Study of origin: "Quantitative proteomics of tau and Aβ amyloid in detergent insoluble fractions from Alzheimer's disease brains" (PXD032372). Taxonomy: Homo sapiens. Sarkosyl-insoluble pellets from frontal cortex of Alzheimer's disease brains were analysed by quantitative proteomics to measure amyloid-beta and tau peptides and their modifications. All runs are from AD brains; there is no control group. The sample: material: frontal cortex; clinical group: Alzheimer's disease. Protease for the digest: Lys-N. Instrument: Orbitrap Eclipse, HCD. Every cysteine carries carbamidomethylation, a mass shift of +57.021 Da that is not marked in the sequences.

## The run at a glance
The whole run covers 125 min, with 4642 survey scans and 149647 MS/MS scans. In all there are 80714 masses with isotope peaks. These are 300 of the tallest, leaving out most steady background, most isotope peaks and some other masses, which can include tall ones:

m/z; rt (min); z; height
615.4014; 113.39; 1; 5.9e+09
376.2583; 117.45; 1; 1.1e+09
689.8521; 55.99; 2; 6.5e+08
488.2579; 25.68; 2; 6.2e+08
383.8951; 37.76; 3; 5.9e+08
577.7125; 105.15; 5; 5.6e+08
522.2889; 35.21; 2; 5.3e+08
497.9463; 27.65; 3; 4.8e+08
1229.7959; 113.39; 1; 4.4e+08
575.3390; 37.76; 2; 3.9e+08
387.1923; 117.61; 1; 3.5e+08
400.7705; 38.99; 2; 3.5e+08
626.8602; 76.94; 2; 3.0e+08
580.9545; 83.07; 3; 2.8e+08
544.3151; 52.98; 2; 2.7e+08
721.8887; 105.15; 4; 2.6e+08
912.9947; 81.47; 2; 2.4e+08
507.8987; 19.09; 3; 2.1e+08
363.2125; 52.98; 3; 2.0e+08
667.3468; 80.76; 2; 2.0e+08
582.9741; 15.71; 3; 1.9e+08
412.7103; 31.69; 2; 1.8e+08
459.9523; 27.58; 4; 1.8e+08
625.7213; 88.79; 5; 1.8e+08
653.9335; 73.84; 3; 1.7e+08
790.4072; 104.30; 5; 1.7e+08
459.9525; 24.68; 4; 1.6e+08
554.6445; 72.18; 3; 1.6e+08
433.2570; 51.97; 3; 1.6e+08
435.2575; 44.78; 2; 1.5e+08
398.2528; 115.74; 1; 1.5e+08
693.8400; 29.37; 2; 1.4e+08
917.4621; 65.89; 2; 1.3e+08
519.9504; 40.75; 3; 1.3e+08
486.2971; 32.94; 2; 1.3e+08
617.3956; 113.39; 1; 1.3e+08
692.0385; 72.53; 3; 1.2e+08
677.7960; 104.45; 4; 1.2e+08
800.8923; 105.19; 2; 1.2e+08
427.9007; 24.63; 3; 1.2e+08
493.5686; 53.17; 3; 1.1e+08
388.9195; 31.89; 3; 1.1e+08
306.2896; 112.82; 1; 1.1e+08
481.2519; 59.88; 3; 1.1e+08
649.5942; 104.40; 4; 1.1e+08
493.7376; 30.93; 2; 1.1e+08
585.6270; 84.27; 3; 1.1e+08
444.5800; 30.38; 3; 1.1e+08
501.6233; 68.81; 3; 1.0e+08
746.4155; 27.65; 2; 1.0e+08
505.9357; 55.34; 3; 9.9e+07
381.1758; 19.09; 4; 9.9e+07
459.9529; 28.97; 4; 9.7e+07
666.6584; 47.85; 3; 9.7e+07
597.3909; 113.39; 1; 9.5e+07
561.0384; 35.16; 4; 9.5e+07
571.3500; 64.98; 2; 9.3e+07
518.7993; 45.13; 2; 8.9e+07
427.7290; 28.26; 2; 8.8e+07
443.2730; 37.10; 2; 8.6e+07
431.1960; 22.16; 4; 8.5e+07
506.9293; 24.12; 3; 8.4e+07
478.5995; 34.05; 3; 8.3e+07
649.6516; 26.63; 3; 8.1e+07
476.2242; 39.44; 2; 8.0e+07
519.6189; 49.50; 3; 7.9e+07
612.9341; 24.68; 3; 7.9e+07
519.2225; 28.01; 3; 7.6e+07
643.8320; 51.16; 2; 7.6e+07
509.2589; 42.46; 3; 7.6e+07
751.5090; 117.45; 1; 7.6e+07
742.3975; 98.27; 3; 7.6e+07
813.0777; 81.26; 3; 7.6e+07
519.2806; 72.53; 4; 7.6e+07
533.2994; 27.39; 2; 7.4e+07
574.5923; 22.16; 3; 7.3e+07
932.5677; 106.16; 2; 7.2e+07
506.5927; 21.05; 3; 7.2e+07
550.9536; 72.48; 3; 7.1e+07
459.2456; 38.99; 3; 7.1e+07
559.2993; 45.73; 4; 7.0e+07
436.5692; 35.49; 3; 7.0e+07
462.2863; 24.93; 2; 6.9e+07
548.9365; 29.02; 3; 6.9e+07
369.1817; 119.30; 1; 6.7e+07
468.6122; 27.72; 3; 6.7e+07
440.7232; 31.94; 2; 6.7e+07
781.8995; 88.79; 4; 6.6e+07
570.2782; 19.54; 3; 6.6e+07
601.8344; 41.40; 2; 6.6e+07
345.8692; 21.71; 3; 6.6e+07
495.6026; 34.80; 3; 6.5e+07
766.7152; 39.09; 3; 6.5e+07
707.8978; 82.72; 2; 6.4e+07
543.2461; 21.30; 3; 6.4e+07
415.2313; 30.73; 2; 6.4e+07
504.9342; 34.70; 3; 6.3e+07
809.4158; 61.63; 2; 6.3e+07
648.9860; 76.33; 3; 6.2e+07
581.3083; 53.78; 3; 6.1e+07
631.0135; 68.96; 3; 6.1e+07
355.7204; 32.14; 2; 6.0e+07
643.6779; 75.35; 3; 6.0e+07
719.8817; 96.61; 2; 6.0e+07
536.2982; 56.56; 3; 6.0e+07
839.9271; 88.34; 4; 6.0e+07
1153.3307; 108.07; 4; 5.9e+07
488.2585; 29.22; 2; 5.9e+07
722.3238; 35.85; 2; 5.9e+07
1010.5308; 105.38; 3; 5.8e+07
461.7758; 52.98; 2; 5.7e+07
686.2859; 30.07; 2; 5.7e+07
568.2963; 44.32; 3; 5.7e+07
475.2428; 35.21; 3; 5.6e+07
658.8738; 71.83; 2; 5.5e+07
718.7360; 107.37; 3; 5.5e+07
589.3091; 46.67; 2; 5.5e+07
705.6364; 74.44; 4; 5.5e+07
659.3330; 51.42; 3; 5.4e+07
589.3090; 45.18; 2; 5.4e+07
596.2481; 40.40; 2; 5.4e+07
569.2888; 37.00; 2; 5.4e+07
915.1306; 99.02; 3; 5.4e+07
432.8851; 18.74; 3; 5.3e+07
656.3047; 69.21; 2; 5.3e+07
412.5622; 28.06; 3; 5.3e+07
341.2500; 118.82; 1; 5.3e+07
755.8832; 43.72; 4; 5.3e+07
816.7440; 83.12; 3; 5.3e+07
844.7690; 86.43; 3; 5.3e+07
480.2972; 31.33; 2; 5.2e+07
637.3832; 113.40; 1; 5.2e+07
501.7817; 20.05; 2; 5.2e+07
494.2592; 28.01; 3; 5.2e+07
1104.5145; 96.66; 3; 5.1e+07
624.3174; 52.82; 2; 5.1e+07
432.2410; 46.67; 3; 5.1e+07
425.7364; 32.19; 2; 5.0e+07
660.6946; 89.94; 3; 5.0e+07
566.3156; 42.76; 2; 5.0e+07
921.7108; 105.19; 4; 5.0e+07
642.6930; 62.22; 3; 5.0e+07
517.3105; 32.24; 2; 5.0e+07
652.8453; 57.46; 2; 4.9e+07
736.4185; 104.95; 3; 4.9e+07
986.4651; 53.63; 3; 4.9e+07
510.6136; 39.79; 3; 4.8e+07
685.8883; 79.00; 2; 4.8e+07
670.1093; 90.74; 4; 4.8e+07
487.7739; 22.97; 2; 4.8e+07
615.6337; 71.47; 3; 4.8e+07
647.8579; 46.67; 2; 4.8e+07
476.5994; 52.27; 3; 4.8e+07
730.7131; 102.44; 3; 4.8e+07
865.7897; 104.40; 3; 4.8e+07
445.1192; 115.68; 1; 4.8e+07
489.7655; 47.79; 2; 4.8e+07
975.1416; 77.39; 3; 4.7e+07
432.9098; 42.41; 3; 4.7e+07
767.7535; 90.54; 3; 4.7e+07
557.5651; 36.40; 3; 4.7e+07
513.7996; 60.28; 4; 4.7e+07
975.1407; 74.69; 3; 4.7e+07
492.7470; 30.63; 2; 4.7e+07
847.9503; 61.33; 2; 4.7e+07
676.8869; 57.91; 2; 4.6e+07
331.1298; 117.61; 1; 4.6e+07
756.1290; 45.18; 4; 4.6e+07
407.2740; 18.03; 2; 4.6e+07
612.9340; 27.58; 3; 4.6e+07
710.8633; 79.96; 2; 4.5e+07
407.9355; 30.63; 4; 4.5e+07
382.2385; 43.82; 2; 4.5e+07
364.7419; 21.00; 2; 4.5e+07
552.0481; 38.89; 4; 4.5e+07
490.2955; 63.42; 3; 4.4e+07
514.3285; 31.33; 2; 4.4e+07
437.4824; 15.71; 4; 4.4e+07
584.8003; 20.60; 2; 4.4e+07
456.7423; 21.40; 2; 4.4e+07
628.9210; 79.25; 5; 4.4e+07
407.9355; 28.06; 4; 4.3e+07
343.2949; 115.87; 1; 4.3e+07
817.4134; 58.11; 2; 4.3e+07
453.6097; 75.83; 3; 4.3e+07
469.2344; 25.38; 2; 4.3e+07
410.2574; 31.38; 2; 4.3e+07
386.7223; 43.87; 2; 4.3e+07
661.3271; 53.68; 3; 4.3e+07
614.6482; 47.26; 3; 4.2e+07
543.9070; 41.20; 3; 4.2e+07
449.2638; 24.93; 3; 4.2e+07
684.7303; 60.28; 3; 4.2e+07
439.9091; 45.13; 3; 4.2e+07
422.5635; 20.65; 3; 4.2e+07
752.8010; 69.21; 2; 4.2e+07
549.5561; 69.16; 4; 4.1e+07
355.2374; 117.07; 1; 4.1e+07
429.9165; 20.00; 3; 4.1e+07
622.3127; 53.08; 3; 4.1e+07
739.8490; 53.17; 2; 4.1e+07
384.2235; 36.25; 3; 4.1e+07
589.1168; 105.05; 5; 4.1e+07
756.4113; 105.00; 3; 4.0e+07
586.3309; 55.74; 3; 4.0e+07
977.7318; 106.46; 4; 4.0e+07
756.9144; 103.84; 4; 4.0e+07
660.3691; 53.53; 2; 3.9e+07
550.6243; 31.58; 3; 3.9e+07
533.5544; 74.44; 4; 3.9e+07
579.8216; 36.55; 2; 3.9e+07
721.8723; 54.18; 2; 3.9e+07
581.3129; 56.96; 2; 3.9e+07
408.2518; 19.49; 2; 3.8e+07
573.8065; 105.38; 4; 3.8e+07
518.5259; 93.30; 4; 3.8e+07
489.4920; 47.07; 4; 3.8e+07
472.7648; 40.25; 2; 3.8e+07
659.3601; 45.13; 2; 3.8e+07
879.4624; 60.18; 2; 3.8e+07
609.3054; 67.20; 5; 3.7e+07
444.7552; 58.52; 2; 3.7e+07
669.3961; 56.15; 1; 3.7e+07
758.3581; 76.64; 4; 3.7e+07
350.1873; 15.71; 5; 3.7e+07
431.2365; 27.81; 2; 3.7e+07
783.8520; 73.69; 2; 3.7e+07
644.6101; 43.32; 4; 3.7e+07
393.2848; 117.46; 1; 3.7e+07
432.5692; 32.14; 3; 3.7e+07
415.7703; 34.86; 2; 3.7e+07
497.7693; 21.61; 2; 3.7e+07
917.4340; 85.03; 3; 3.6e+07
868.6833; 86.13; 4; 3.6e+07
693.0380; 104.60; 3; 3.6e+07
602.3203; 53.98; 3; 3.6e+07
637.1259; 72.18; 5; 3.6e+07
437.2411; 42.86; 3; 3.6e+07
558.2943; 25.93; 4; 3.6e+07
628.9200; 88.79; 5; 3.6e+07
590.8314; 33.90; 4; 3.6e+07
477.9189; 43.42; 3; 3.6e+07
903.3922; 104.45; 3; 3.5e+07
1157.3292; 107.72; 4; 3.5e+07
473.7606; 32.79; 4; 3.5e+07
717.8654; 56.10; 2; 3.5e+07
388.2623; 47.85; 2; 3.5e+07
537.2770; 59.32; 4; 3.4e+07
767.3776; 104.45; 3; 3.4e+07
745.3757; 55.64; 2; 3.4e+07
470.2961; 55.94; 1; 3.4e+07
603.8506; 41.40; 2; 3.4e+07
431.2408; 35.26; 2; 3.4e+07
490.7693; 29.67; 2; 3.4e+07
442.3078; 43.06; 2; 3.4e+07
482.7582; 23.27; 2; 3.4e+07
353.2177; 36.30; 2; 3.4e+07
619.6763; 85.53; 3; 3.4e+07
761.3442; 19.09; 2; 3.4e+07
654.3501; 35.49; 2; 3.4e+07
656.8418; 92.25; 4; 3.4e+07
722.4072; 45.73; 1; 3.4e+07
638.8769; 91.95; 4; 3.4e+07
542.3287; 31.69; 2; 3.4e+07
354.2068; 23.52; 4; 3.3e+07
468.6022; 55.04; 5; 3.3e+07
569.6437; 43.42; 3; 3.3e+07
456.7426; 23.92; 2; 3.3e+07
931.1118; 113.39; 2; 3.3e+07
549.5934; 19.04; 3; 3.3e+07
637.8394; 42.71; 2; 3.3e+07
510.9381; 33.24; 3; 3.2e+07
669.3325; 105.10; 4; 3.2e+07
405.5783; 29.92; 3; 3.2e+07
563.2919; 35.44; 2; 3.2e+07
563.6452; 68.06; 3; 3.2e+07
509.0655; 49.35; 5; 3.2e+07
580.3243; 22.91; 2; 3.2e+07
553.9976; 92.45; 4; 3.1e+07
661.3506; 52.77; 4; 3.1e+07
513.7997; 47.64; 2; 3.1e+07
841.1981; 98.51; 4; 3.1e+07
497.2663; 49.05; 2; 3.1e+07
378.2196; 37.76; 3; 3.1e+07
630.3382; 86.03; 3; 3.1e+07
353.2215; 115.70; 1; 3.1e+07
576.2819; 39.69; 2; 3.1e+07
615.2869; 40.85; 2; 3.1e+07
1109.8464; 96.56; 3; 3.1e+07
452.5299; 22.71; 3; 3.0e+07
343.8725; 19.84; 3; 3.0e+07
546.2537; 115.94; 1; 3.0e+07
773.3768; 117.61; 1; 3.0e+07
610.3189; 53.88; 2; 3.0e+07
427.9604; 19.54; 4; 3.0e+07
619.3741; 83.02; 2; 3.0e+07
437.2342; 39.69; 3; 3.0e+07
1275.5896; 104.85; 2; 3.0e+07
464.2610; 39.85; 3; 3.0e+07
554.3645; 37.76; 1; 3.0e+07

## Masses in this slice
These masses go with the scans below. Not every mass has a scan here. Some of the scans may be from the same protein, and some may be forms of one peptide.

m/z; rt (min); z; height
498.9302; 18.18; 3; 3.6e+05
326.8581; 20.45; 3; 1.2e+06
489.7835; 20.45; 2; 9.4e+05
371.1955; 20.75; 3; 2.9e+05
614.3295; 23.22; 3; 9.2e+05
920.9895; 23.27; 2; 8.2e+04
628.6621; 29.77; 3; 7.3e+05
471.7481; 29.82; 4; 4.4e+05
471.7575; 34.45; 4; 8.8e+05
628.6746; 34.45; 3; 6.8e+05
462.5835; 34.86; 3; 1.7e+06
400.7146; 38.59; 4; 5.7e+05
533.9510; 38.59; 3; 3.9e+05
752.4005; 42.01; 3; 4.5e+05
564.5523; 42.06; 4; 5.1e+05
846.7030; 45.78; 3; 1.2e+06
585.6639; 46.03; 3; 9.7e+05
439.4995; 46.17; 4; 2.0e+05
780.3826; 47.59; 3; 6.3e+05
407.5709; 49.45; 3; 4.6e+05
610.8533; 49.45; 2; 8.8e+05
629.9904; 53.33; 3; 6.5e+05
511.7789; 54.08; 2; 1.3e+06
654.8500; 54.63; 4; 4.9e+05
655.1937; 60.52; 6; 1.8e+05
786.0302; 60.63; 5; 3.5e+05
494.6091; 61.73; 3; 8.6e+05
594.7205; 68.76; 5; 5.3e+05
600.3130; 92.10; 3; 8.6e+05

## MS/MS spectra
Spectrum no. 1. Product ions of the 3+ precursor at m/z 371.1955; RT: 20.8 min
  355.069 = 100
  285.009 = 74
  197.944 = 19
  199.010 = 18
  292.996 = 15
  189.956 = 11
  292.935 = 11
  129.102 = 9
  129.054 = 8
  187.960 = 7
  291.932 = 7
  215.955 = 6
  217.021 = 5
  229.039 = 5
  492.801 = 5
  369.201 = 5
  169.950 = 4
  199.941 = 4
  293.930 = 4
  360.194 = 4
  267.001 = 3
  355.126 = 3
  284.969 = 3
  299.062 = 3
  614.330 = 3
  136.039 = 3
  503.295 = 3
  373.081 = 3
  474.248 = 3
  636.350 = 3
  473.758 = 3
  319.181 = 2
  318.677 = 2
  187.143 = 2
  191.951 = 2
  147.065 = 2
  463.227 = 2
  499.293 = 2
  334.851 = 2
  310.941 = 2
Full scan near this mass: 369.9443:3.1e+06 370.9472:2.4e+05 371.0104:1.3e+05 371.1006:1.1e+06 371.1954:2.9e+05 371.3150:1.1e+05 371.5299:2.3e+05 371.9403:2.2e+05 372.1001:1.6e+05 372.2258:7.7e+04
Peptide matches:
#1 KQIEHTLNE, probability 0.55
#2 KSTYRTLGGE, probability 0.20
Source protein: cAMP-dependent protein kinase catalytic subunit alpha (PRKACA, P17612) (or a close relative), if the peptide is right
Fragment matches, taking the likeliest candidate: 369.201 [b6++] | 360.194 [b6-H2O++] | 474.248 [b8-NH3++] | 636.350 [b5] | 473.758 [b8-H2O++] | 318.677 [b5++] | 499.293 [b4]

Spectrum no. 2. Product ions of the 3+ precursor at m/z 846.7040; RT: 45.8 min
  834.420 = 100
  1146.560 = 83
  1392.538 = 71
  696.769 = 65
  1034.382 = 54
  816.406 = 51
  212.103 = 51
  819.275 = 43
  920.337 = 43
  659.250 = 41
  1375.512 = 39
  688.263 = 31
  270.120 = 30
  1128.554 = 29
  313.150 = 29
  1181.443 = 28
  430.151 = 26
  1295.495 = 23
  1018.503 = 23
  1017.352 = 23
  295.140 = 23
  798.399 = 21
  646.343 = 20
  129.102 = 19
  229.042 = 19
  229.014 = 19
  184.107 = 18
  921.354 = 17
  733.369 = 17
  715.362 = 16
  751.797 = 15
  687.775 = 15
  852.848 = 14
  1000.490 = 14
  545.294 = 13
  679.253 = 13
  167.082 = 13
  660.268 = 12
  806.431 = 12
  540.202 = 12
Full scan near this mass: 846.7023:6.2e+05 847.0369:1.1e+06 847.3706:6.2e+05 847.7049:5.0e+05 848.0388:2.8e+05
Peptide matches:
#1 KTSDLTSTPSQPNFNTCTQCHN, probability 0.99
Source protein: Protein bassoon (BSN, Q9UPA5)
Fragment matches: 834.420 [b8] | 1146.560 [b11] | 1392.538 [y11] | 696.769 [y11++] | 1034.382 [y8] | 816.406 [b8-H2O] | 212.103 [int PN] | 819.275 [y6] | 920.337 [y7] | 659.250 [y5] | 1375.512 [y11-NH3] | 688.263 [y11-NH3++] | 270.120 [y2] | 1128.554 [b11-H2O] | 313.150 [int PSQ] | 1181.443 [y9] | 430.151 [y3] | 1295.495 [y10] | 1018.503 [b10] | 1017.352 [y8-NH3] | 295.140 [int PSQ-H2O] | 646.343 [b6] | 184.107 [int PN-CO] | 733.369 [b7] | 715.362 [b7-H2O] | 751.797 [y12-H2O++] | 687.775 [y11-H2O++] | 852.848 [y14++] | 1000.490 [b10-H2O] | 545.294 [b5] | 806.431 [a8] | 540.202 [y4-H2O]

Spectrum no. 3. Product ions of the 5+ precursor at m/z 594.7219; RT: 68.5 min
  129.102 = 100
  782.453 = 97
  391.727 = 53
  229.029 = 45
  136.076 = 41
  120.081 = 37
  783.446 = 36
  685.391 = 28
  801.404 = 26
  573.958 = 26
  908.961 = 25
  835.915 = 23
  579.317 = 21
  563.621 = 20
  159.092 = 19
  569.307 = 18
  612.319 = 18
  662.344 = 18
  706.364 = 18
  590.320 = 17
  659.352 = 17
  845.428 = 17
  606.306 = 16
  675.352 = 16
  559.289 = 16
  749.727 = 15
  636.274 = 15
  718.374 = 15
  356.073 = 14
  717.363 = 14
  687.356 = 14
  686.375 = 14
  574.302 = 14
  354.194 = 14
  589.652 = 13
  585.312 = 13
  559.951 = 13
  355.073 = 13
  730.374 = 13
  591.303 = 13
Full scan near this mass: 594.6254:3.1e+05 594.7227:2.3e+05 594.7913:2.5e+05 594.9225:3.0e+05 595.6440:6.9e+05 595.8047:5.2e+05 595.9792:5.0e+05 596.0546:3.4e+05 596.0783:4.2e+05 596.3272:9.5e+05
Peptide matches:
#1 KERFSLYQHQGGLGSQVSALPPNSLVR picked at isotope +1, probability 0.60
Source protein: Protein bassoon (BSN, Q9UPA5), if the peptide is right
Fragment matches: 782.453 [y7] | 391.727 [y7++] | 136.076 [imm. Y] | 120.081 [imm. F] | 685.391 [y6] | 801.404 [b14++] | 908.961 [b16++] | 835.915 [b15-H2O++] | 563.621 [b15+++] | 659.352 [b10++] | 606.306 [b16+++]

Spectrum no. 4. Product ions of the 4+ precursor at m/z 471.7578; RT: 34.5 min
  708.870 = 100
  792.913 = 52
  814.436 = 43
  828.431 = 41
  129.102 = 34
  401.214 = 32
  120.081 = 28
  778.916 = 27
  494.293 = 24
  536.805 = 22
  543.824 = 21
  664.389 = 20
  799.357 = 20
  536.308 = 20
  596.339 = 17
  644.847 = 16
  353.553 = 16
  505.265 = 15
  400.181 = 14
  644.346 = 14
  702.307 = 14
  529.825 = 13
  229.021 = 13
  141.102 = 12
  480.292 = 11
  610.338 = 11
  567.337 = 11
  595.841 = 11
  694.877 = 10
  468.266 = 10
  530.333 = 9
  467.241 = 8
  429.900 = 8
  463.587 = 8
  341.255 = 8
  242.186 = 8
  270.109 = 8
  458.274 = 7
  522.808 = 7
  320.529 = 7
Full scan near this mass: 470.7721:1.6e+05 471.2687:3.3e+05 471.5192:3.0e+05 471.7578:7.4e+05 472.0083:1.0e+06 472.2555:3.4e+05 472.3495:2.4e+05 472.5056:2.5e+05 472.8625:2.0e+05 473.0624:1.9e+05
Peptide matches:
#1 KGGPRPRPEPSQEPAALP, probability 0.90
Source protein: Protein bassoon (BSN, Q9UPA5)
Fragment matches: 708.870 [b13++] | 792.913 [b15++] | 828.431 [b16++] | 536.805 [b10++] | 644.847 [b12++ 13C] | 505.265 [b14+++] | 644.346 [b12++] | 429.900 [b12+++]

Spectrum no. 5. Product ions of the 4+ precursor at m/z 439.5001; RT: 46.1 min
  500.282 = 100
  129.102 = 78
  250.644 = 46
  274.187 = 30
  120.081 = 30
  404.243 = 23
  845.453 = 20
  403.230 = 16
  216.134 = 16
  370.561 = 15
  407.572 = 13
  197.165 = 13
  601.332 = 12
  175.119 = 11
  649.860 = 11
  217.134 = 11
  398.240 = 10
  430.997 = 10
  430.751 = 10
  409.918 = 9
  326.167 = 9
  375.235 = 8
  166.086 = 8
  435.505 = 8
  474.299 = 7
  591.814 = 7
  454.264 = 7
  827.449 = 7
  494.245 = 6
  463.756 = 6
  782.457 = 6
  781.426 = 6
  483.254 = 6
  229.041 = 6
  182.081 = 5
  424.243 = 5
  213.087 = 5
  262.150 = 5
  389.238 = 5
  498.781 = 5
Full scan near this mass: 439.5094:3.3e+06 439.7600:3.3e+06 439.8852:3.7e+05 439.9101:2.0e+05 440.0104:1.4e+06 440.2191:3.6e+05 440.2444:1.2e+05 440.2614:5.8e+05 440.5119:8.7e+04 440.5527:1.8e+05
Peptide matches:
#1 KRIPIEDGSGEVVLSR, probability 0.90
Source protein: Complement C3 (C3, P01024)
Fragment matches: 175.119 [y1] | 375.235 [y3] | 474.299 [y4] | 591.814 [b11++] | 262.150 [y2] | 498.781 [b9++]
Apparently also in the isolation window: KISKPDLKPFTPEVR (4+, m/z 439.51): 274.187 [y2] | 403.230 [y3] | 500.282 [y4] | 601.332 [y5] | 845.453 [y7]

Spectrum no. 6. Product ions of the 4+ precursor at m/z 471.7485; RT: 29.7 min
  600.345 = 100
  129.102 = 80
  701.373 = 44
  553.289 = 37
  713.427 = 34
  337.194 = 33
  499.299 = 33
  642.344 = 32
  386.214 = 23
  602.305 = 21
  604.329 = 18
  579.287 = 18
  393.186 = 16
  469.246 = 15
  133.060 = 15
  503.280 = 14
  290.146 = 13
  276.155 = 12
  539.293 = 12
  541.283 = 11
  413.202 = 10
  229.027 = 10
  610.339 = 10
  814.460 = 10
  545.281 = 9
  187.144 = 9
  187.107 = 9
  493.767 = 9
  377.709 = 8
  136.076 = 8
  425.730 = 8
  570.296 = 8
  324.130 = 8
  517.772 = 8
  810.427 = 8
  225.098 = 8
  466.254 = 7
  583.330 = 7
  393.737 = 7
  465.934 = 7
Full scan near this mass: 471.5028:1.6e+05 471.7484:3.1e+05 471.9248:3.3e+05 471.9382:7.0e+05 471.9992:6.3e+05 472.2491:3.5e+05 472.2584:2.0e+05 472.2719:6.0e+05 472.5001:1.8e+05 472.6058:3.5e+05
Peptide matches:
#1 KSQQQLHSPALSPAHSPA, probability 0.90
Source protein: Protein bassoon (BSN, Q9UPA5)
Fragment matches: 553.289 [b10++] | 579.287 [y6] | 393.186 [y4-H2O] | 469.246 [b8++] | 290.146 [y6++] | 187.107 [y2] | 425.730 [b7++] | 517.772 [b9++]

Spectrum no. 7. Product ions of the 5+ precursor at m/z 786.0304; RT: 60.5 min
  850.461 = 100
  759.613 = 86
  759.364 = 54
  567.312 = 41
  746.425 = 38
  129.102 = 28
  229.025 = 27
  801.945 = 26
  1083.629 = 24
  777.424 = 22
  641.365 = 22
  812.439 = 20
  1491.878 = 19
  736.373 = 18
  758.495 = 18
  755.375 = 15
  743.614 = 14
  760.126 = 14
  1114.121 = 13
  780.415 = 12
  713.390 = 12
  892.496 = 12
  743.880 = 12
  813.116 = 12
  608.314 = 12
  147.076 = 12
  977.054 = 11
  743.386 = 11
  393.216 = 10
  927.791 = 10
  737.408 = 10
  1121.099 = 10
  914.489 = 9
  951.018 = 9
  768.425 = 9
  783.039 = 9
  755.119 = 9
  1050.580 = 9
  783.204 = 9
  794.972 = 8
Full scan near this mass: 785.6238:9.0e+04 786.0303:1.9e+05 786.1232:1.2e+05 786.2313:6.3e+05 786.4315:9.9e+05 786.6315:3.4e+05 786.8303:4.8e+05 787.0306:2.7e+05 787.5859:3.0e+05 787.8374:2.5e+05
Peptide matches:
#1 KRLLEGSLGEPTPLPPPTSQQPPVGAPHRASGTSPLKQ, probability 0.60
Source protein: Protein bassoon (BSN, Q9UPA5), if the peptide is right
Fragment matches: 850.461 [y17++] | 567.312 [y17+++] | 746.425 [b14++] | 801.945 [y16++] | 1083.629 [b10] | 641.365 [b12++] | 812.439 [y24+++] | 1491.878 [b14] | 1114.121 [b21++] | 713.390 [y7-NH3] | 147.076 [y1] | 977.054 [b19-H2O++] | 393.216 [int PPPT] | 1121.099 [y22++] | 914.489 [y18++] | 794.972 [b15++]

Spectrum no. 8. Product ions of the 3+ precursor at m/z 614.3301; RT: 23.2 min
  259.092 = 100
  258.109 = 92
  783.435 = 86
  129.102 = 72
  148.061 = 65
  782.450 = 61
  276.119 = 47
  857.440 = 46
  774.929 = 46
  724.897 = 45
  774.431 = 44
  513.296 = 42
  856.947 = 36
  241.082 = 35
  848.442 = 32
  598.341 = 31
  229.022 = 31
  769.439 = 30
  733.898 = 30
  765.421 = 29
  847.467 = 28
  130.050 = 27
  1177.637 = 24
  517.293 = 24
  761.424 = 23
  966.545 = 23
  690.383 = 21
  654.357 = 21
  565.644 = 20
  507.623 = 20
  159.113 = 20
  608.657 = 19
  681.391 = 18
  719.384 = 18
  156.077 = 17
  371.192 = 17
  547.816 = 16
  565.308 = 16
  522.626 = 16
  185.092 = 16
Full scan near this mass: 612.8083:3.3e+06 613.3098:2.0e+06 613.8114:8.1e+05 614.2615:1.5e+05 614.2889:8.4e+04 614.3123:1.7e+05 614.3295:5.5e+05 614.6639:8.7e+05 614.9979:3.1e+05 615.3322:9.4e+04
Peptide matches:
#1 KPLRASEPSKTPSSVQE, probability 0.99
Source protein: Protein bassoon (BSN, Q9UPA5)
Fragment matches: 259.092 [y2-NH3] | 258.109 [y2-H2O] | 783.435 [b15++] | 148.061 [y1] | 782.450 [b7] | 276.119 [y2] | 857.440 [y8-H2O] | 774.929 [b15-NH3++] | 724.897 [b14-H2O++] | 774.431 [b15-H2O++] | 856.947 [y16++] | 848.442 [y16-NH3++] | 598.341 [b11++] | 733.898 [b14++] | 765.421 [b7-NH3] | 847.467 [b16++] | 130.050 [y1-H2O] | 966.545 [b9] | 690.383 [b13++] | 654.357 [int PLRASE] | 608.657 [precursor-NH3+++] | 681.391 [b13-H2O++] | 371.192 [int PSSV] | 547.816 [b10++] | 185.092 [int PS]

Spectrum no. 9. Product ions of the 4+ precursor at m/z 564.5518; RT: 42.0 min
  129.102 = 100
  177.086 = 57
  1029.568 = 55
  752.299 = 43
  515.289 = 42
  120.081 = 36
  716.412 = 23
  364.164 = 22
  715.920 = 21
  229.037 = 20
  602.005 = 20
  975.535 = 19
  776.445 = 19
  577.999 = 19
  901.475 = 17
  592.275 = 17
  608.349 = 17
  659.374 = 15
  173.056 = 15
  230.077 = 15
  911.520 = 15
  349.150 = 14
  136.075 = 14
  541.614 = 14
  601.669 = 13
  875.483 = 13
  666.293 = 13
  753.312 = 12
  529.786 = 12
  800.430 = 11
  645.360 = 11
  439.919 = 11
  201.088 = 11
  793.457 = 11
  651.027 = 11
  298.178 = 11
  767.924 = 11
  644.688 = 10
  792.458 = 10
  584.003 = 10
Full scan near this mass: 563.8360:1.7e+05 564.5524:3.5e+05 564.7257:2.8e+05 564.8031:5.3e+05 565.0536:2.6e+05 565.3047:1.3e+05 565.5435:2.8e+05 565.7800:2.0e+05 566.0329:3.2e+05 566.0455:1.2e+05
Peptide matches:
#1 KTLQRSLSDPKPLSPTAEESA, probability 0.90
Source protein: Protein bassoon (BSN, Q9UPA5)
Fragment matches: 177.086 [y2] | 1029.568 [b9] | 515.289 [b9++] | 975.535 [b18++] | 776.445 [b14++] | 875.483 [b16++] | 298.178 [int PLS] | 767.924 [b14-NH3++] | 584.003 [b16+++]

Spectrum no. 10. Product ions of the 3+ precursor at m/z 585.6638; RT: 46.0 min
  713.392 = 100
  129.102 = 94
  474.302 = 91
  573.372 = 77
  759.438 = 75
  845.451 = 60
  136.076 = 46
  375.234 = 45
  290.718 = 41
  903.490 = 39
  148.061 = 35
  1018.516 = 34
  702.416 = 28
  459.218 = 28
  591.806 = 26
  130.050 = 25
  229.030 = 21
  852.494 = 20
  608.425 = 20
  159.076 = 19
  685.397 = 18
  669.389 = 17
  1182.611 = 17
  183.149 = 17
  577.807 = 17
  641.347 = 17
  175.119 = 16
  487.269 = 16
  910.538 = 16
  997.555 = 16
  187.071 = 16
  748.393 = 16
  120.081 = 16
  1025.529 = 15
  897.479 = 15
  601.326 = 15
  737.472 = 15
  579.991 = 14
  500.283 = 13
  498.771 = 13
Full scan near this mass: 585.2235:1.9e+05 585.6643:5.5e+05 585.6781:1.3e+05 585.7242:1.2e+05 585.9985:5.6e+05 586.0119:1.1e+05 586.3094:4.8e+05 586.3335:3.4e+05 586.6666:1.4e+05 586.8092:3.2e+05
Same neutral mass as scan 5, at another charge and at about the same time. Shared peaks include that scan's b9++, b11++, y1, y3 and y4.
Peptide matches:
#1 KRIPIEDGSGEVVLSR, probability 0.99
Source protein: Complement C3 (C3, P01024)
Fragment matches: 474.302 [y4] | 573.372 [y5] | 759.438 [y7] | 375.234 [y3] | 903.490 [y9] | 1018.516 [y10] | 702.416 [y6] | 591.806 [b11++] | 852.494 [b7] | 608.425 [b5] | 159.076 [int GE-CO] | 1182.611 [b11] | 641.347 [b12++] | 175.119 [y1] | 187.071 [int GE] | 737.472 [b6] | 579.991 [precursor-NH3+++] | 498.771 [b9++]

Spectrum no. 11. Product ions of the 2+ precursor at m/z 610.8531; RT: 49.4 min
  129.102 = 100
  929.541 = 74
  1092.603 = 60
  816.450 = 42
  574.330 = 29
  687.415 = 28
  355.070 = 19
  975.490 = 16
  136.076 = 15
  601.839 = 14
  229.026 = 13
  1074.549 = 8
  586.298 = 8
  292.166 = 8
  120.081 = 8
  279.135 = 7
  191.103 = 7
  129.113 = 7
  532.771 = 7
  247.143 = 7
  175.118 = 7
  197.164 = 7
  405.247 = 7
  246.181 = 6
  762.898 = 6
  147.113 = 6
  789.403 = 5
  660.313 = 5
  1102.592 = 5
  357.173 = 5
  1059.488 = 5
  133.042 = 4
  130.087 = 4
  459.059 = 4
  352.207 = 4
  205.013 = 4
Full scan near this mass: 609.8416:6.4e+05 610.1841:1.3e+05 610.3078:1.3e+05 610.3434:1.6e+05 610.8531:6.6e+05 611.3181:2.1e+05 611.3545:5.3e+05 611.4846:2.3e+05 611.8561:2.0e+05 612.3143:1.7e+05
Peptide matches:
#1 KYLELGITQR, probability 0.99
Source protein: Protein bassoon (BSN, Q9UPA5)
Fragment matches: 929.541 [y8] | 1092.603 [y9] | 816.450 [y7] | 574.330 [y5] | 687.415 [y6] | 136.076 [imm. Y] | 292.166 [b2] | 129.113 [imm. R] | 175.118 [y1] | 405.247 [b3]

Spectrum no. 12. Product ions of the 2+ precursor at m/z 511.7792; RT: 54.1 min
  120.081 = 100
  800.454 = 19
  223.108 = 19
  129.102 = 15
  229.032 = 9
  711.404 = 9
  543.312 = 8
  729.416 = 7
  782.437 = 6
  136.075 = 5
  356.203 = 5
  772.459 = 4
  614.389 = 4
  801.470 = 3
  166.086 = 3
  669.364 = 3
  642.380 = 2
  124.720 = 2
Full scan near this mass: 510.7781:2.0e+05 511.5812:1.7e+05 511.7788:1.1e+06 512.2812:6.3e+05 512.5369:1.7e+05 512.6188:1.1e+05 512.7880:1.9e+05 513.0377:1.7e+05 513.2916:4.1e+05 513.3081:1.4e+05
Peptide matches:
#1 KLTEAVSAFG, probability 0.90
Source protein: Protein bassoon (BSN, Q9UPA5)
Fragment matches: 120.081 [imm. F] | 800.454 [b8] | 223.108 [y2] | 711.404 [b7-H2O] | 543.312 [b5] | 729.416 [b7] | 782.437 [b8-H2O] | 356.203 [b7-H2O++] | 772.459 [a8] | 614.389 [a6] | 642.380 [b6]

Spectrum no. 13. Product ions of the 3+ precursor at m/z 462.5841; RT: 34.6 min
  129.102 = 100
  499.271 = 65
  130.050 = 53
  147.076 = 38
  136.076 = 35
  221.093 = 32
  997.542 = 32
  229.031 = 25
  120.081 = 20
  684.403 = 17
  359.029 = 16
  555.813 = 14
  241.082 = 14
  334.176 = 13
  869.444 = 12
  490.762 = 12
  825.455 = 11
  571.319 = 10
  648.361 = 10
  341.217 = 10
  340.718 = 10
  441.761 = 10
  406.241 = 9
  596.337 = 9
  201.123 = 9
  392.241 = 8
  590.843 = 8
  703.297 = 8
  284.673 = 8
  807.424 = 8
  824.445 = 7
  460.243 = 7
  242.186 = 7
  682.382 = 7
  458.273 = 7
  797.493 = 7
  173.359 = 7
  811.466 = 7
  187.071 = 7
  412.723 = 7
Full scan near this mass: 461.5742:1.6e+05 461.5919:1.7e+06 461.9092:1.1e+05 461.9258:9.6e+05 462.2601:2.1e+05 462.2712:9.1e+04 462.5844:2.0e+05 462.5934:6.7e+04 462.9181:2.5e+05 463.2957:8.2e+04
Peptide matches:
#1 KPRQTSLADLEQ, probability 0.90
Source protein: Protein bassoon (BSN, Q9UPA5)
Fragment matches: 499.271 [b9++] | 130.050 [y1-NH3] | 147.076 [y1] | 997.542 [b9] | 555.813 [b10++] | 490.762 [b9-NH3++] | 441.761 [b8++] | 406.241 [b7++] | 811.466 [b7]

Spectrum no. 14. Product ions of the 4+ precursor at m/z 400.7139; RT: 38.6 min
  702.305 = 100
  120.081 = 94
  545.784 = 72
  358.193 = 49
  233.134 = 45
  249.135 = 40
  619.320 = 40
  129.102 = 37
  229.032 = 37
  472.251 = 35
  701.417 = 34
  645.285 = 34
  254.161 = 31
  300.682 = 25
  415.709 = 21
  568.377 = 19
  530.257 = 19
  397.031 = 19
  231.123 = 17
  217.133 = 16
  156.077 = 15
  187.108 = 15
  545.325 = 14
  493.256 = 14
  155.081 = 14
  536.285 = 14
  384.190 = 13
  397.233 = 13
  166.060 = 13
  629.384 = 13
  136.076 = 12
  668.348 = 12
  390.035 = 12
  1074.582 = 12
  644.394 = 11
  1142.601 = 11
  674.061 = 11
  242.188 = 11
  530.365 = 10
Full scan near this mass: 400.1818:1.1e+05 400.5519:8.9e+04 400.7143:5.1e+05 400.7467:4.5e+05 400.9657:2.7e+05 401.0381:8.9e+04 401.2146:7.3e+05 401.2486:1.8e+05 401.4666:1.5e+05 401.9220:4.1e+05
Peptide matches:
#1 KHPFFLDDRRTPA, probability 0.99
Source protein: Acid ceramidase (ASAH1, Q13510)
Fragment matches: 120.081 [imm. F] | 545.784 [y9++] | 358.193 [y6++] | 249.135 [b2-NH3] | 619.320 [y10++] | 472.251 [y8++] | 300.682 [y5++] | 415.709 [y7++] | 187.108 [y2] | 493.256 [b4-NH3]

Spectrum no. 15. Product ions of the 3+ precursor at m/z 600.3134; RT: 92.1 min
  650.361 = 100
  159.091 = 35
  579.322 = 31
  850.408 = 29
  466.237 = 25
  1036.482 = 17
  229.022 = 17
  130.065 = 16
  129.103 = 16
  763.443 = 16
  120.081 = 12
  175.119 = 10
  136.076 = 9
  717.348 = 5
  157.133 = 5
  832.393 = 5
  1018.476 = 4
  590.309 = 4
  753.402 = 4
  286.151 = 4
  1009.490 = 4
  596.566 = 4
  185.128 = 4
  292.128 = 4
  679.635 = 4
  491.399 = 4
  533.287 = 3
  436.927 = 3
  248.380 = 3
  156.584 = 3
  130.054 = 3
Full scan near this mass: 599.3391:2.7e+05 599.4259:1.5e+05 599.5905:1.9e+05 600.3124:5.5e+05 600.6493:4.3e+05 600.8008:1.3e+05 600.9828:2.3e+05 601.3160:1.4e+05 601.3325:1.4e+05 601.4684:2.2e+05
Peptide matches:
#1 KWFATTDWIAIYQR, probability 0.99
Source protein: cAMP-dependent protein kinase catalytic subunit alpha (PRKACA, P17612) (or a close relative)
Fragment matches: 650.361 [y5] | 159.091 [imm. W] | 579.322 [y4] | 850.408 [b7] | 466.237 [y3] | 1036.482 [b8] | 763.443 [y6] | 120.081 [imm. F] | 175.119 [y1] | 136.076 [imm. Y] | 157.133 [int IA-CO] | 832.393 [b7-H2O] | 1018.476 [b8-H2O] | 286.151 [y2-NH3] | 185.128 [int IA] | 292.128 [int YQ] | 533.287 [b4]

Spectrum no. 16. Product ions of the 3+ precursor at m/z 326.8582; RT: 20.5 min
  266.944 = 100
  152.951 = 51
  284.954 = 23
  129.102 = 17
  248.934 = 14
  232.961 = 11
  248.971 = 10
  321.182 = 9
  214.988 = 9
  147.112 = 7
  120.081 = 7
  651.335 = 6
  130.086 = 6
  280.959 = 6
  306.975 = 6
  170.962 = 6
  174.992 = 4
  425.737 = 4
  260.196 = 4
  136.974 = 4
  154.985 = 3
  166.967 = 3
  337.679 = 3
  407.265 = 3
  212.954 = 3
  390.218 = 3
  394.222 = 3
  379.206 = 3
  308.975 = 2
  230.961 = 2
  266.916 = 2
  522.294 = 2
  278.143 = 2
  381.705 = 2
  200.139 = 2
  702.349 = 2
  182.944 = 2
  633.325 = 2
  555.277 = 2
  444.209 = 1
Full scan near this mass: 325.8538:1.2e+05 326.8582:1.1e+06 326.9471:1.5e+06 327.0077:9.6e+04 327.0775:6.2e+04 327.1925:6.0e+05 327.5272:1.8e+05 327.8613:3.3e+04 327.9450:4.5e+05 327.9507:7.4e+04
Peptide matches:
#1 KAKEDFLK, probability 0.99
Source protein: cAMP-dependent protein kinase catalytic subunit alpha (PRKACA, P17612) (or a close relative)
Fragment matches: 129.102 [y1-H2O] | 321.182 [precursor-NH3+++] | 147.112 [y1] | 120.081 [imm. F] | 651.335 [y5] | 130.086 [y1-NH3] | 425.737 [y7++] | 260.196 [y2] | 407.265 [y3] | 390.218 [y6++] | 522.294 [y4] | 278.143 [b5-NH3++] | 381.705 [y6-NH3++] | 200.139 [b2] | 702.349 [b6-NH3] | 633.325 [y5-H2O] | 555.277 [b5-NH3]

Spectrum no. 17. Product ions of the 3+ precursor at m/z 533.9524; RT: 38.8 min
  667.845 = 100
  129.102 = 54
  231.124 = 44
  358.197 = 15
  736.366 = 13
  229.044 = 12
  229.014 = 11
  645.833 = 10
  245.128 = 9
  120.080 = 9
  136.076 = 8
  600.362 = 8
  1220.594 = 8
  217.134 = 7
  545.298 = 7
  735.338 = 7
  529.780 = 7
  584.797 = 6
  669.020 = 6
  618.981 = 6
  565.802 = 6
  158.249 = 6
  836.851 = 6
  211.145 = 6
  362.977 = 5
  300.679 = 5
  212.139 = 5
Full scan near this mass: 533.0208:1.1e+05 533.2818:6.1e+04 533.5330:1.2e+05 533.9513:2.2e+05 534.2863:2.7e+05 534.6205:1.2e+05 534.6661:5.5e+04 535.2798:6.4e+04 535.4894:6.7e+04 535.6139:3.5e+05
Peptide matches:
#1 KHPFFLDDRRTPA, probability 0.90
Source protein: Acid ceramidase (ASAH1, Q13510)
Fragment matches: 667.845 [y11++] | 358.197 [y6++] | 736.366 [y12++] | 245.128 [int PF] | 120.080 [imm. F] | 600.362 [y5] | 1220.594 [y10-NH3] | 217.134 [int PF-CO] | 735.338 [int PFFLDD] | 300.679 [y5++]

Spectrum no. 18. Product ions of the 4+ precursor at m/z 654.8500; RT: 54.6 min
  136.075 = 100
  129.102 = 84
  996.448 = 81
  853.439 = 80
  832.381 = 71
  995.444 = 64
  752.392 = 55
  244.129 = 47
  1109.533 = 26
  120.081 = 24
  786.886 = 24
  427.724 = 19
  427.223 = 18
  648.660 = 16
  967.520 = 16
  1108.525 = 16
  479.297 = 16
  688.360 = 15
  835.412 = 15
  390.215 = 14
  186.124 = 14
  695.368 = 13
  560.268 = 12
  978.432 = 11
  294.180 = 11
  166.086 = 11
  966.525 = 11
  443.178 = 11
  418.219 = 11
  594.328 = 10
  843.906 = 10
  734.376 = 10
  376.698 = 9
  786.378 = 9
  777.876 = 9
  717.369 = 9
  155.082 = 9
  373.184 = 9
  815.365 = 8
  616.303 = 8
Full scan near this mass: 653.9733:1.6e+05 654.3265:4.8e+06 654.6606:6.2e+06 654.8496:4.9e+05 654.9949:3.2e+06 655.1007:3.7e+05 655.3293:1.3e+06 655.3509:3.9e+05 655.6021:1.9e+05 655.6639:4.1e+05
Peptide matches:
#1 KIVFNDASKEAGPKPLGSGPGPGPAPGA, probability 0.60
Source protein: Protein bassoon (BSN, Q9UPA5), if the peptide is right
Fragment matches: 244.129 [y3] | 120.081 [imm. F] | 734.376 [y18-NH3++]

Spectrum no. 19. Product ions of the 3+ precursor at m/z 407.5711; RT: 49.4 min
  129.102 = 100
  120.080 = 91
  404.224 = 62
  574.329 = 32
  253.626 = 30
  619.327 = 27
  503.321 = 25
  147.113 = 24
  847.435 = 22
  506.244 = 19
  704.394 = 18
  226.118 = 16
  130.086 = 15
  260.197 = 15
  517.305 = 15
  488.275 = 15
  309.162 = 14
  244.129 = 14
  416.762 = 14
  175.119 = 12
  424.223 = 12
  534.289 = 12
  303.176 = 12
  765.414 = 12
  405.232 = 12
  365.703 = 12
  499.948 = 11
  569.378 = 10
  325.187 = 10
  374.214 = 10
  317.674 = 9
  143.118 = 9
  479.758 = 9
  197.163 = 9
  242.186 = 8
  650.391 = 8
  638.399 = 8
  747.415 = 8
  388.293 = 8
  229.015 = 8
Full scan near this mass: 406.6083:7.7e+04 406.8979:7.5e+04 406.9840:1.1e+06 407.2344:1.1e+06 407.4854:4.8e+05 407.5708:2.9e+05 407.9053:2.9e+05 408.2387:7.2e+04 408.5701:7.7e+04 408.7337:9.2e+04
Peptide matches:
#1 KYLELGITQR, probability 0.99
Source protein: Protein bassoon (BSN, Q9UPA5)
Fragment matches: 404.224 [y3] | 574.329 [y5] | 704.394 [b6] | 517.305 [y4] | 175.119 [y1] | 534.289 [b4] | 303.176 [y2]

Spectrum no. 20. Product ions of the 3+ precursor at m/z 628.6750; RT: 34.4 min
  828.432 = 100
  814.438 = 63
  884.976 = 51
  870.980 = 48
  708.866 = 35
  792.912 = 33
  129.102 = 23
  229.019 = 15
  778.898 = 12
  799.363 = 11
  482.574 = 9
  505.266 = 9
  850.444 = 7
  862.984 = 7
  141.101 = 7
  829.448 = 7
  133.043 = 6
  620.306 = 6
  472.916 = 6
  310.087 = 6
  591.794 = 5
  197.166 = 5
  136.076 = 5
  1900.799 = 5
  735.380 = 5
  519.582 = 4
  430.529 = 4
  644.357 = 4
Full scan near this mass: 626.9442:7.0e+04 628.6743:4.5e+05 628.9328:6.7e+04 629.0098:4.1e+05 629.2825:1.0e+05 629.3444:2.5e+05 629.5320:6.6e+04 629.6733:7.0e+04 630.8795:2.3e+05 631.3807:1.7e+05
The same neutral mass as scan 4, at another charge and at about the same time. Shared peaks include scan 4's b12++, b13++, b15++ and b16++.
Peptide matches:
#1 KGGPRPRPEPSQEPAALP, probability 0.90
Source protein: Protein bassoon (BSN, Q9UPA5)
Fragment matches: 828.432 [b16++] | 884.976 [b17++] | 708.866 [b13++] | 792.912 [b15++] | 644.357 [b12++]

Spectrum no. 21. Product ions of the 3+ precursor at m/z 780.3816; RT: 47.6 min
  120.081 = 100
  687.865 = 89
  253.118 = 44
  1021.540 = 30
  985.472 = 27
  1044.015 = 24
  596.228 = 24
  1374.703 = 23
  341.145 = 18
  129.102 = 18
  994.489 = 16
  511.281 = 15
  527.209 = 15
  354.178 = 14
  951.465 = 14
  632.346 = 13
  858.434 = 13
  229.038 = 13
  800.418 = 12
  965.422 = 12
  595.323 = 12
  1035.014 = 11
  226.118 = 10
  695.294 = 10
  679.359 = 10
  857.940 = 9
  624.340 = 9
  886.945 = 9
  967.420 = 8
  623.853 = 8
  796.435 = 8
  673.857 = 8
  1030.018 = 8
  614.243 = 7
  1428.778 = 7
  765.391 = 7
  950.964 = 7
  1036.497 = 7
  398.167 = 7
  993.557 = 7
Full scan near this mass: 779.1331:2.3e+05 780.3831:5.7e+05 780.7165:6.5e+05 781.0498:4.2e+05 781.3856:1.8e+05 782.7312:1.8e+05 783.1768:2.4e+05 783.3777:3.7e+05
Peptide matches:
#1 KAGARPGGTPGAPAGQPGADGESVFS, probability 0.90
Source protein: Protein bassoon (BSN, Q9UPA5)
Fragment matches: 120.081 [b3-H2O++] | 687.865 [b16++] | 253.118 [y2] | 1021.540 [b12] | 985.472 [b23-H2O++] | 1044.015 [b24++] | 1374.703 [b16] | 341.145 [int PGAD] | 994.489 [b23++] | 511.281 [b12++] | 527.209 [int PGADGE] | 354.178 [int PAGQ] | 951.465 [b22++ 13C] | 858.434 [b20++ 13C] | 800.418 [b19++] | 965.422 [y10] | 595.323 [b14++] | 1035.014 [b24-H2O++] | 226.118 [int QP] | 679.359 [b16-NH3++] | 857.940 [b20++] | 796.435 [b9] | 950.964 [b22++] | 398.167 [int PGADG] | 993.557 [a12]

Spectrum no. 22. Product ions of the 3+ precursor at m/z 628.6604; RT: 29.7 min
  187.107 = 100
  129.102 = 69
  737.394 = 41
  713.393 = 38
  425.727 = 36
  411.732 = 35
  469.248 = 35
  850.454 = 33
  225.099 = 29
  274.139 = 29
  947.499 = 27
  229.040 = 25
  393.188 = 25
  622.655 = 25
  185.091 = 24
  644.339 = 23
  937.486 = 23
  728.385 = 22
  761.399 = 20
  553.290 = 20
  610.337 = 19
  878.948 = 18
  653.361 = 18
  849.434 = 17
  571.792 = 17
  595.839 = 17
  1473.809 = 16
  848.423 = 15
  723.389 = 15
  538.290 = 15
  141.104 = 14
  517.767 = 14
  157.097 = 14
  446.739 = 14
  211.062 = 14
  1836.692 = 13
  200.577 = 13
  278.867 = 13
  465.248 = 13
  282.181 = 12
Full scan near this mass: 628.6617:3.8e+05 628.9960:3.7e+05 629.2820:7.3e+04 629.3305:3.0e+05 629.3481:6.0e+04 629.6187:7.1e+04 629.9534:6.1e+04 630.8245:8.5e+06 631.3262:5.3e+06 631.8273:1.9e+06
Same neutral mass as scan 6, in a different charge state and at about the same time. Shared peaks include that scan's b7++, b8++, b9++, b10++ and y2.
Peptide matches:
#1 KSQQQLHSPALSPAHSPA, probability 0.99
Source protein: Protein bassoon (BSN, Q9UPA5)
Fragment matches: 187.107 [y2] | 737.394 [b14++] | 713.393 [b6] | 425.727 [b7++] | 469.248 [b8++] | 850.454 [b7] | 225.099 [int HS] | 274.139 [y3] | 947.499 [y10] | 393.188 [y4-H2O] | 622.655 [precursor-H2O+++] | 185.091 [int SP] | 644.339 [b12-H2O++] | 937.486 [b8] | 728.385 [b14-H2O++] | 761.399 [y8-H2O] | 553.290 [b10++] | 653.361 [b12++] | 849.434 [b16++] | 1473.809 [b14] | 517.767 [b9++] | 157.097 [int SP-CO] | 465.248 [y10-H2O++] | 282.181 [int PAL]

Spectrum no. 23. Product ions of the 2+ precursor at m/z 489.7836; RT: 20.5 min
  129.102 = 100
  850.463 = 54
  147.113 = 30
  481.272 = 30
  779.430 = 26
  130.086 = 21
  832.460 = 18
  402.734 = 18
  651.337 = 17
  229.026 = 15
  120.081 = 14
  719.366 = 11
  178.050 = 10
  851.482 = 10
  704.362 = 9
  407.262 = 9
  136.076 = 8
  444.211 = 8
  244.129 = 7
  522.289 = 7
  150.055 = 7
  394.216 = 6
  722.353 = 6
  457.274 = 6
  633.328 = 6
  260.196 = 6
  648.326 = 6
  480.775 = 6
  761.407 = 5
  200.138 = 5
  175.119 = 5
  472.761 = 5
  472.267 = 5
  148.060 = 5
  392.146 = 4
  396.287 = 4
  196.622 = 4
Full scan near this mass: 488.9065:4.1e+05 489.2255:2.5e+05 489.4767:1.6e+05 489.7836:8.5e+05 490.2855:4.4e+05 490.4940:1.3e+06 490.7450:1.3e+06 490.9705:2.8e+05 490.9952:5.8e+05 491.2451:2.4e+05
The same neutral mass as scan 16, in a different charge state and at about the same time. Shared peaks include scan 16's b2, y1, y2, y3, y4 and y5.
Peptide matches:
#1 KAKEDFLK, probability 0.99
Source protein: cAMP-dependent protein kinase catalytic subunit alpha (PRKACA, P17612) (or a close relative)
Fragment matches: 129.102 [y1-H2O] | 850.463 [y7] | 147.113 [y1] | 481.272 [precursor-NH3++] | 779.430 [y6] | 130.086 [y1-NH3] | 832.460 [b7] | 651.337 [y5] | 120.081 [imm. F] | 719.366 [b6] | 407.262 [y3] | 522.289 [y4] | 457.274 [b4] | 633.328 [y5-H2O] | 260.196 [y2] | 480.775 [precursor-H2O++] | 761.407 [y6-H2O] | 200.138 [b2] | 392.146 [int EDF]

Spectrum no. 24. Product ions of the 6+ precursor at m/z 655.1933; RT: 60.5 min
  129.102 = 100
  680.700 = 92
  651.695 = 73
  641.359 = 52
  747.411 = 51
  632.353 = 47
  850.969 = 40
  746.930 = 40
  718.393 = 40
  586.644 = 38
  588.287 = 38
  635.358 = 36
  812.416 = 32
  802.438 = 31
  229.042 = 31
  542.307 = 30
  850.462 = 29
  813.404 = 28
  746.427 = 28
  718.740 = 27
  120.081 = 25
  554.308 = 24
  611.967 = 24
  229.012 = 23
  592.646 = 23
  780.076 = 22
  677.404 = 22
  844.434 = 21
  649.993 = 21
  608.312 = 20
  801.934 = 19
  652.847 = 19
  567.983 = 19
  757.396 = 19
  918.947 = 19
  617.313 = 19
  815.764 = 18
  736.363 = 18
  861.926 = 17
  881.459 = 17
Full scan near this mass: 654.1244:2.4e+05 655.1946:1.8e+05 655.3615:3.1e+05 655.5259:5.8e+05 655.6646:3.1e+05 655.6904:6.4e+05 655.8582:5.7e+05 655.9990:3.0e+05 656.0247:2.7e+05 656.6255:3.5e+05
Peptide matches:
#1 KRLLEGSLGEPTPLPPPTSQQPPVGAPHRASGTSPLKQ, probability 0.60
Source protein: Protein bassoon (BSN, Q9UPA5), if the peptide is right
Fragment matches: 641.359 [b12++] | 632.353 [b12-H2O++] | 850.969 [y17++ 13C] | 746.930 [b14++ 13C] | 802.438 [y16++ 13C] | 542.307 [b10++] | 850.462 [y17++] | 746.427 [b14++] | 780.076 [y23+++] | 801.934 [y16++]

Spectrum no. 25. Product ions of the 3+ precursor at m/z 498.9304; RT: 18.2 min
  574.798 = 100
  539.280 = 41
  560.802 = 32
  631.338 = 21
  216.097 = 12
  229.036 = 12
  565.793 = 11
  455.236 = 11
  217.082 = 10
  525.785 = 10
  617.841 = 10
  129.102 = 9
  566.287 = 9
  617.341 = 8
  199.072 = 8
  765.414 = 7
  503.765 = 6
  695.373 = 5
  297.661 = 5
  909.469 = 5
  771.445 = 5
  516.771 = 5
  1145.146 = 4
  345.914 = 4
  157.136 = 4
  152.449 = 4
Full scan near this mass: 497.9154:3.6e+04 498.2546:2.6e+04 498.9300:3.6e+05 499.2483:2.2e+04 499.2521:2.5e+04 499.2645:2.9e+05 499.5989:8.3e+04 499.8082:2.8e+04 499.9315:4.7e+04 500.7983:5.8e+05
Peptide matches:
#1 KGSRQAHSGPAALQS, probability 0.99
Source protein: Protein bassoon (BSN, Q9UPA5)
Fragment matches: 574.798 [b12++] | 539.280 [b11++] | 631.338 [b13++] | 216.097 [y2-H2O] | 565.793 [b12-H2O++] | 455.236 [b9++] | 217.082 [y2-NH3] | 566.287 [b12-NH3++] | 765.414 [b7] | 503.765 [b10++] | 695.373 [b14++] | 909.469 [b9]

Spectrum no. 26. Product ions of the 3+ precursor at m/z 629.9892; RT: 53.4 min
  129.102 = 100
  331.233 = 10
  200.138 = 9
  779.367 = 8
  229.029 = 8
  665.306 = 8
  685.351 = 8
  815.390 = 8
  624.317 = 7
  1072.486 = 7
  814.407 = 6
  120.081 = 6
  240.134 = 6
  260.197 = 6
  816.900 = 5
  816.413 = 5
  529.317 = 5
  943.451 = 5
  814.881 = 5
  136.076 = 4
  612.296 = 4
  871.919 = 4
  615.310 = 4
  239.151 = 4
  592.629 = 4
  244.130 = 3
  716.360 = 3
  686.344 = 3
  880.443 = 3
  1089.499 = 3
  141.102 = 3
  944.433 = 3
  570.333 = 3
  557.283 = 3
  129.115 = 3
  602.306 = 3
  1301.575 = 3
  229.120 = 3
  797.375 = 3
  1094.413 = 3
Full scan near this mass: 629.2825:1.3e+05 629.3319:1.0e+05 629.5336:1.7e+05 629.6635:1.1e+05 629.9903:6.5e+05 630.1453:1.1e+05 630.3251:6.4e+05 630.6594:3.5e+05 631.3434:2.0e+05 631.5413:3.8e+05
Peptide matches:
#1 KQAELDEEEKEIDAKL, probability 0.99
Source protein: Protein bassoon (BSN, Q9UPA5) (or a close relative)
Fragment matches: 331.233 [y3] | 779.367 [b13++] | 665.306 [b11++] | 685.351 [b6] | 815.390 [b14++ 13C] | 624.317 [precursor-NH3+++] | 1072.486 [b9] | 814.407 [b7] | 120.081 [b2-H2O++] | 240.134 [b2-NH3] | 260.197 [y2] | 816.413 [y14++] | 943.451 [b8] | 814.881 [b14++] | 871.919 [y15-NH3++] | 239.151 [b2-H2O] | 716.360 [y12++] | 880.443 [y15++] | 570.333 [b5] | 602.306 [y10++] | 229.120 [b4++] | 797.375 [b7-NH3]

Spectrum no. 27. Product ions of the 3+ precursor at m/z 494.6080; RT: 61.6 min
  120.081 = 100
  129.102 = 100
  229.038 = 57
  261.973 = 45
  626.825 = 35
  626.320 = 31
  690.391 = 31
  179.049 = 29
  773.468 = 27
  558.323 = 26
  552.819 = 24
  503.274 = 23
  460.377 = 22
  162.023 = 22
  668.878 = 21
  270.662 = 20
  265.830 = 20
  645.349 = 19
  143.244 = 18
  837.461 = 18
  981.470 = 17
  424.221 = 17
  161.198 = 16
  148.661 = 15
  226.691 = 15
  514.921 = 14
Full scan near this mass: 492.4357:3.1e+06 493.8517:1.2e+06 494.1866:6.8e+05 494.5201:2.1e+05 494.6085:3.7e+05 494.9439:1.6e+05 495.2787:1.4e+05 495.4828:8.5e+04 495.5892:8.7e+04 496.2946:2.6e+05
Peptide matches:
#1 KTLGTGSFGRVM[Oxidation]LV, probability 0.90
Source protein: cAMP-dependent protein kinase catalytic subunit alpha (PRKACA, P17612) (or a close relative)
Fragment matches: 120.081 [imm. F] | 626.825 [y12++] | 626.320 [b12++] | 690.391 [y6] | 558.323 [b6] | 552.819 [b11++] | 503.274 [b10++] | 270.662 [b6-H2O++] | 645.349 [b7] | 837.461 [y7]

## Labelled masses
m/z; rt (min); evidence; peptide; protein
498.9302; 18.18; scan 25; KGSRQAHSGPAALQS; BSN
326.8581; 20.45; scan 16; KAKEDFLK; PRKACA (or a close relative)
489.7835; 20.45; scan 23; KAKEDFLK; PRKACA (or a close relative)
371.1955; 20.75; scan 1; KQIEHTLNE (uncertain); PRKACA (or a close relative), if the peptide is right
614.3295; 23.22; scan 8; KPLRASEPSKTPSSVQE; BSN
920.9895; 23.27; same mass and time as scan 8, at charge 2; KPLRASEPSKTPSSVQE; BSN
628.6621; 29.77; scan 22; KSQQQLHSPALSPAHSPA; BSN
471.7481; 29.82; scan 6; KSQQQLHSPALSPAHSPA; BSN
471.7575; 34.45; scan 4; KGGPRPRPEPSQEPAALP; BSN
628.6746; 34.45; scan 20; KGGPRPRPEPSQEPAALP; BSN
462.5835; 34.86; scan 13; KPRQTSLADLEQ; BSN
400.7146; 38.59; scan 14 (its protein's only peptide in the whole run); KHPFFLDDRRTPA; ASAH1 (rests on one peptide)
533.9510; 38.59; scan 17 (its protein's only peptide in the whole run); KHPFFLDDRRTPA; ASAH1 (rests on one peptide)
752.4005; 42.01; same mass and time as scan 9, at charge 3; KTLQRSLSDPKPLSPTAEESA; BSN
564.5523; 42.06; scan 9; KTLQRSLSDPKPLSPTAEESA; BSN
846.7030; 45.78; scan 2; KTSDLTSTPSQPNFNTCTQCHN; BSN
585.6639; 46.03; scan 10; KRIPIEDGSGEVVLSR; C3
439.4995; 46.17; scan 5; KRIPIEDGSGEVVLSR; C3
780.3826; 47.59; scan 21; KAGARPGGTPGAPAGQPGADGESVFS; BSN
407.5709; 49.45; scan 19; KYLELGITQR; BSN
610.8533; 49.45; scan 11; KYLELGITQR; BSN
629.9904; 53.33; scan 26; KQAELDEEEKEIDAKL; BSN (or a close relative)
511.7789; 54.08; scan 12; KLTEAVSAFG; BSN
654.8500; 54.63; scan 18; KIVFNDASKEAGPKPLGSGPGPGPAPGA (uncertain); BSN, if the peptide is right
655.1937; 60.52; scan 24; KRLLEGSLGEPTPLPPPTSQQPPVGAPHRASGTSPLKQ (uncertain); BSN, if the peptide is right
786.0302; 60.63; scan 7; KRLLEGSLGEPTPLPPPTSQQPPVGAPHRASGTSPLKQ (uncertain); BSN, if the peptide is right
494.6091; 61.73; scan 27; KTLGTGSFGRVM[Oxidation]LV; PRKACA (or a close relative)
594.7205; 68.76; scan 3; KERFSLYQHQGGLGSQVSALPPNSLVR picked at isotope +1 (uncertain); BSN, if the peptide is right
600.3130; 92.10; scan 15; KWFATTDWIAIYQR; PRKACA (or a close relative)

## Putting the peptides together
- Scans 2, 4, 6, 8, 9, 11, 12, 13, 19, 20, 21, 22, 25 and 26: 11 peptides of Protein bassoon (BSN, Q9UPA5). These scans cover residues 174-195, 237-254, 591-607, 876-893, 2844-2864, 2961-2986, 3144-3155, 3723-3737, 3872-3897 and 3910-3919 of its 3926 residues. 1 of the peptides could also come from a close relative. Scans 3, 7, 18 and 24 may belong here too.
- Scans 15, 16, 23 and 27: 3 peptides of cAMP-dependent protein kinase catalytic subunit alpha (PRKACA, P17612). These scans cover residues 22-29, 48-61 and 296-309 of its 351 residues. Each could also come from a close relative. Scan 1 may belong here too.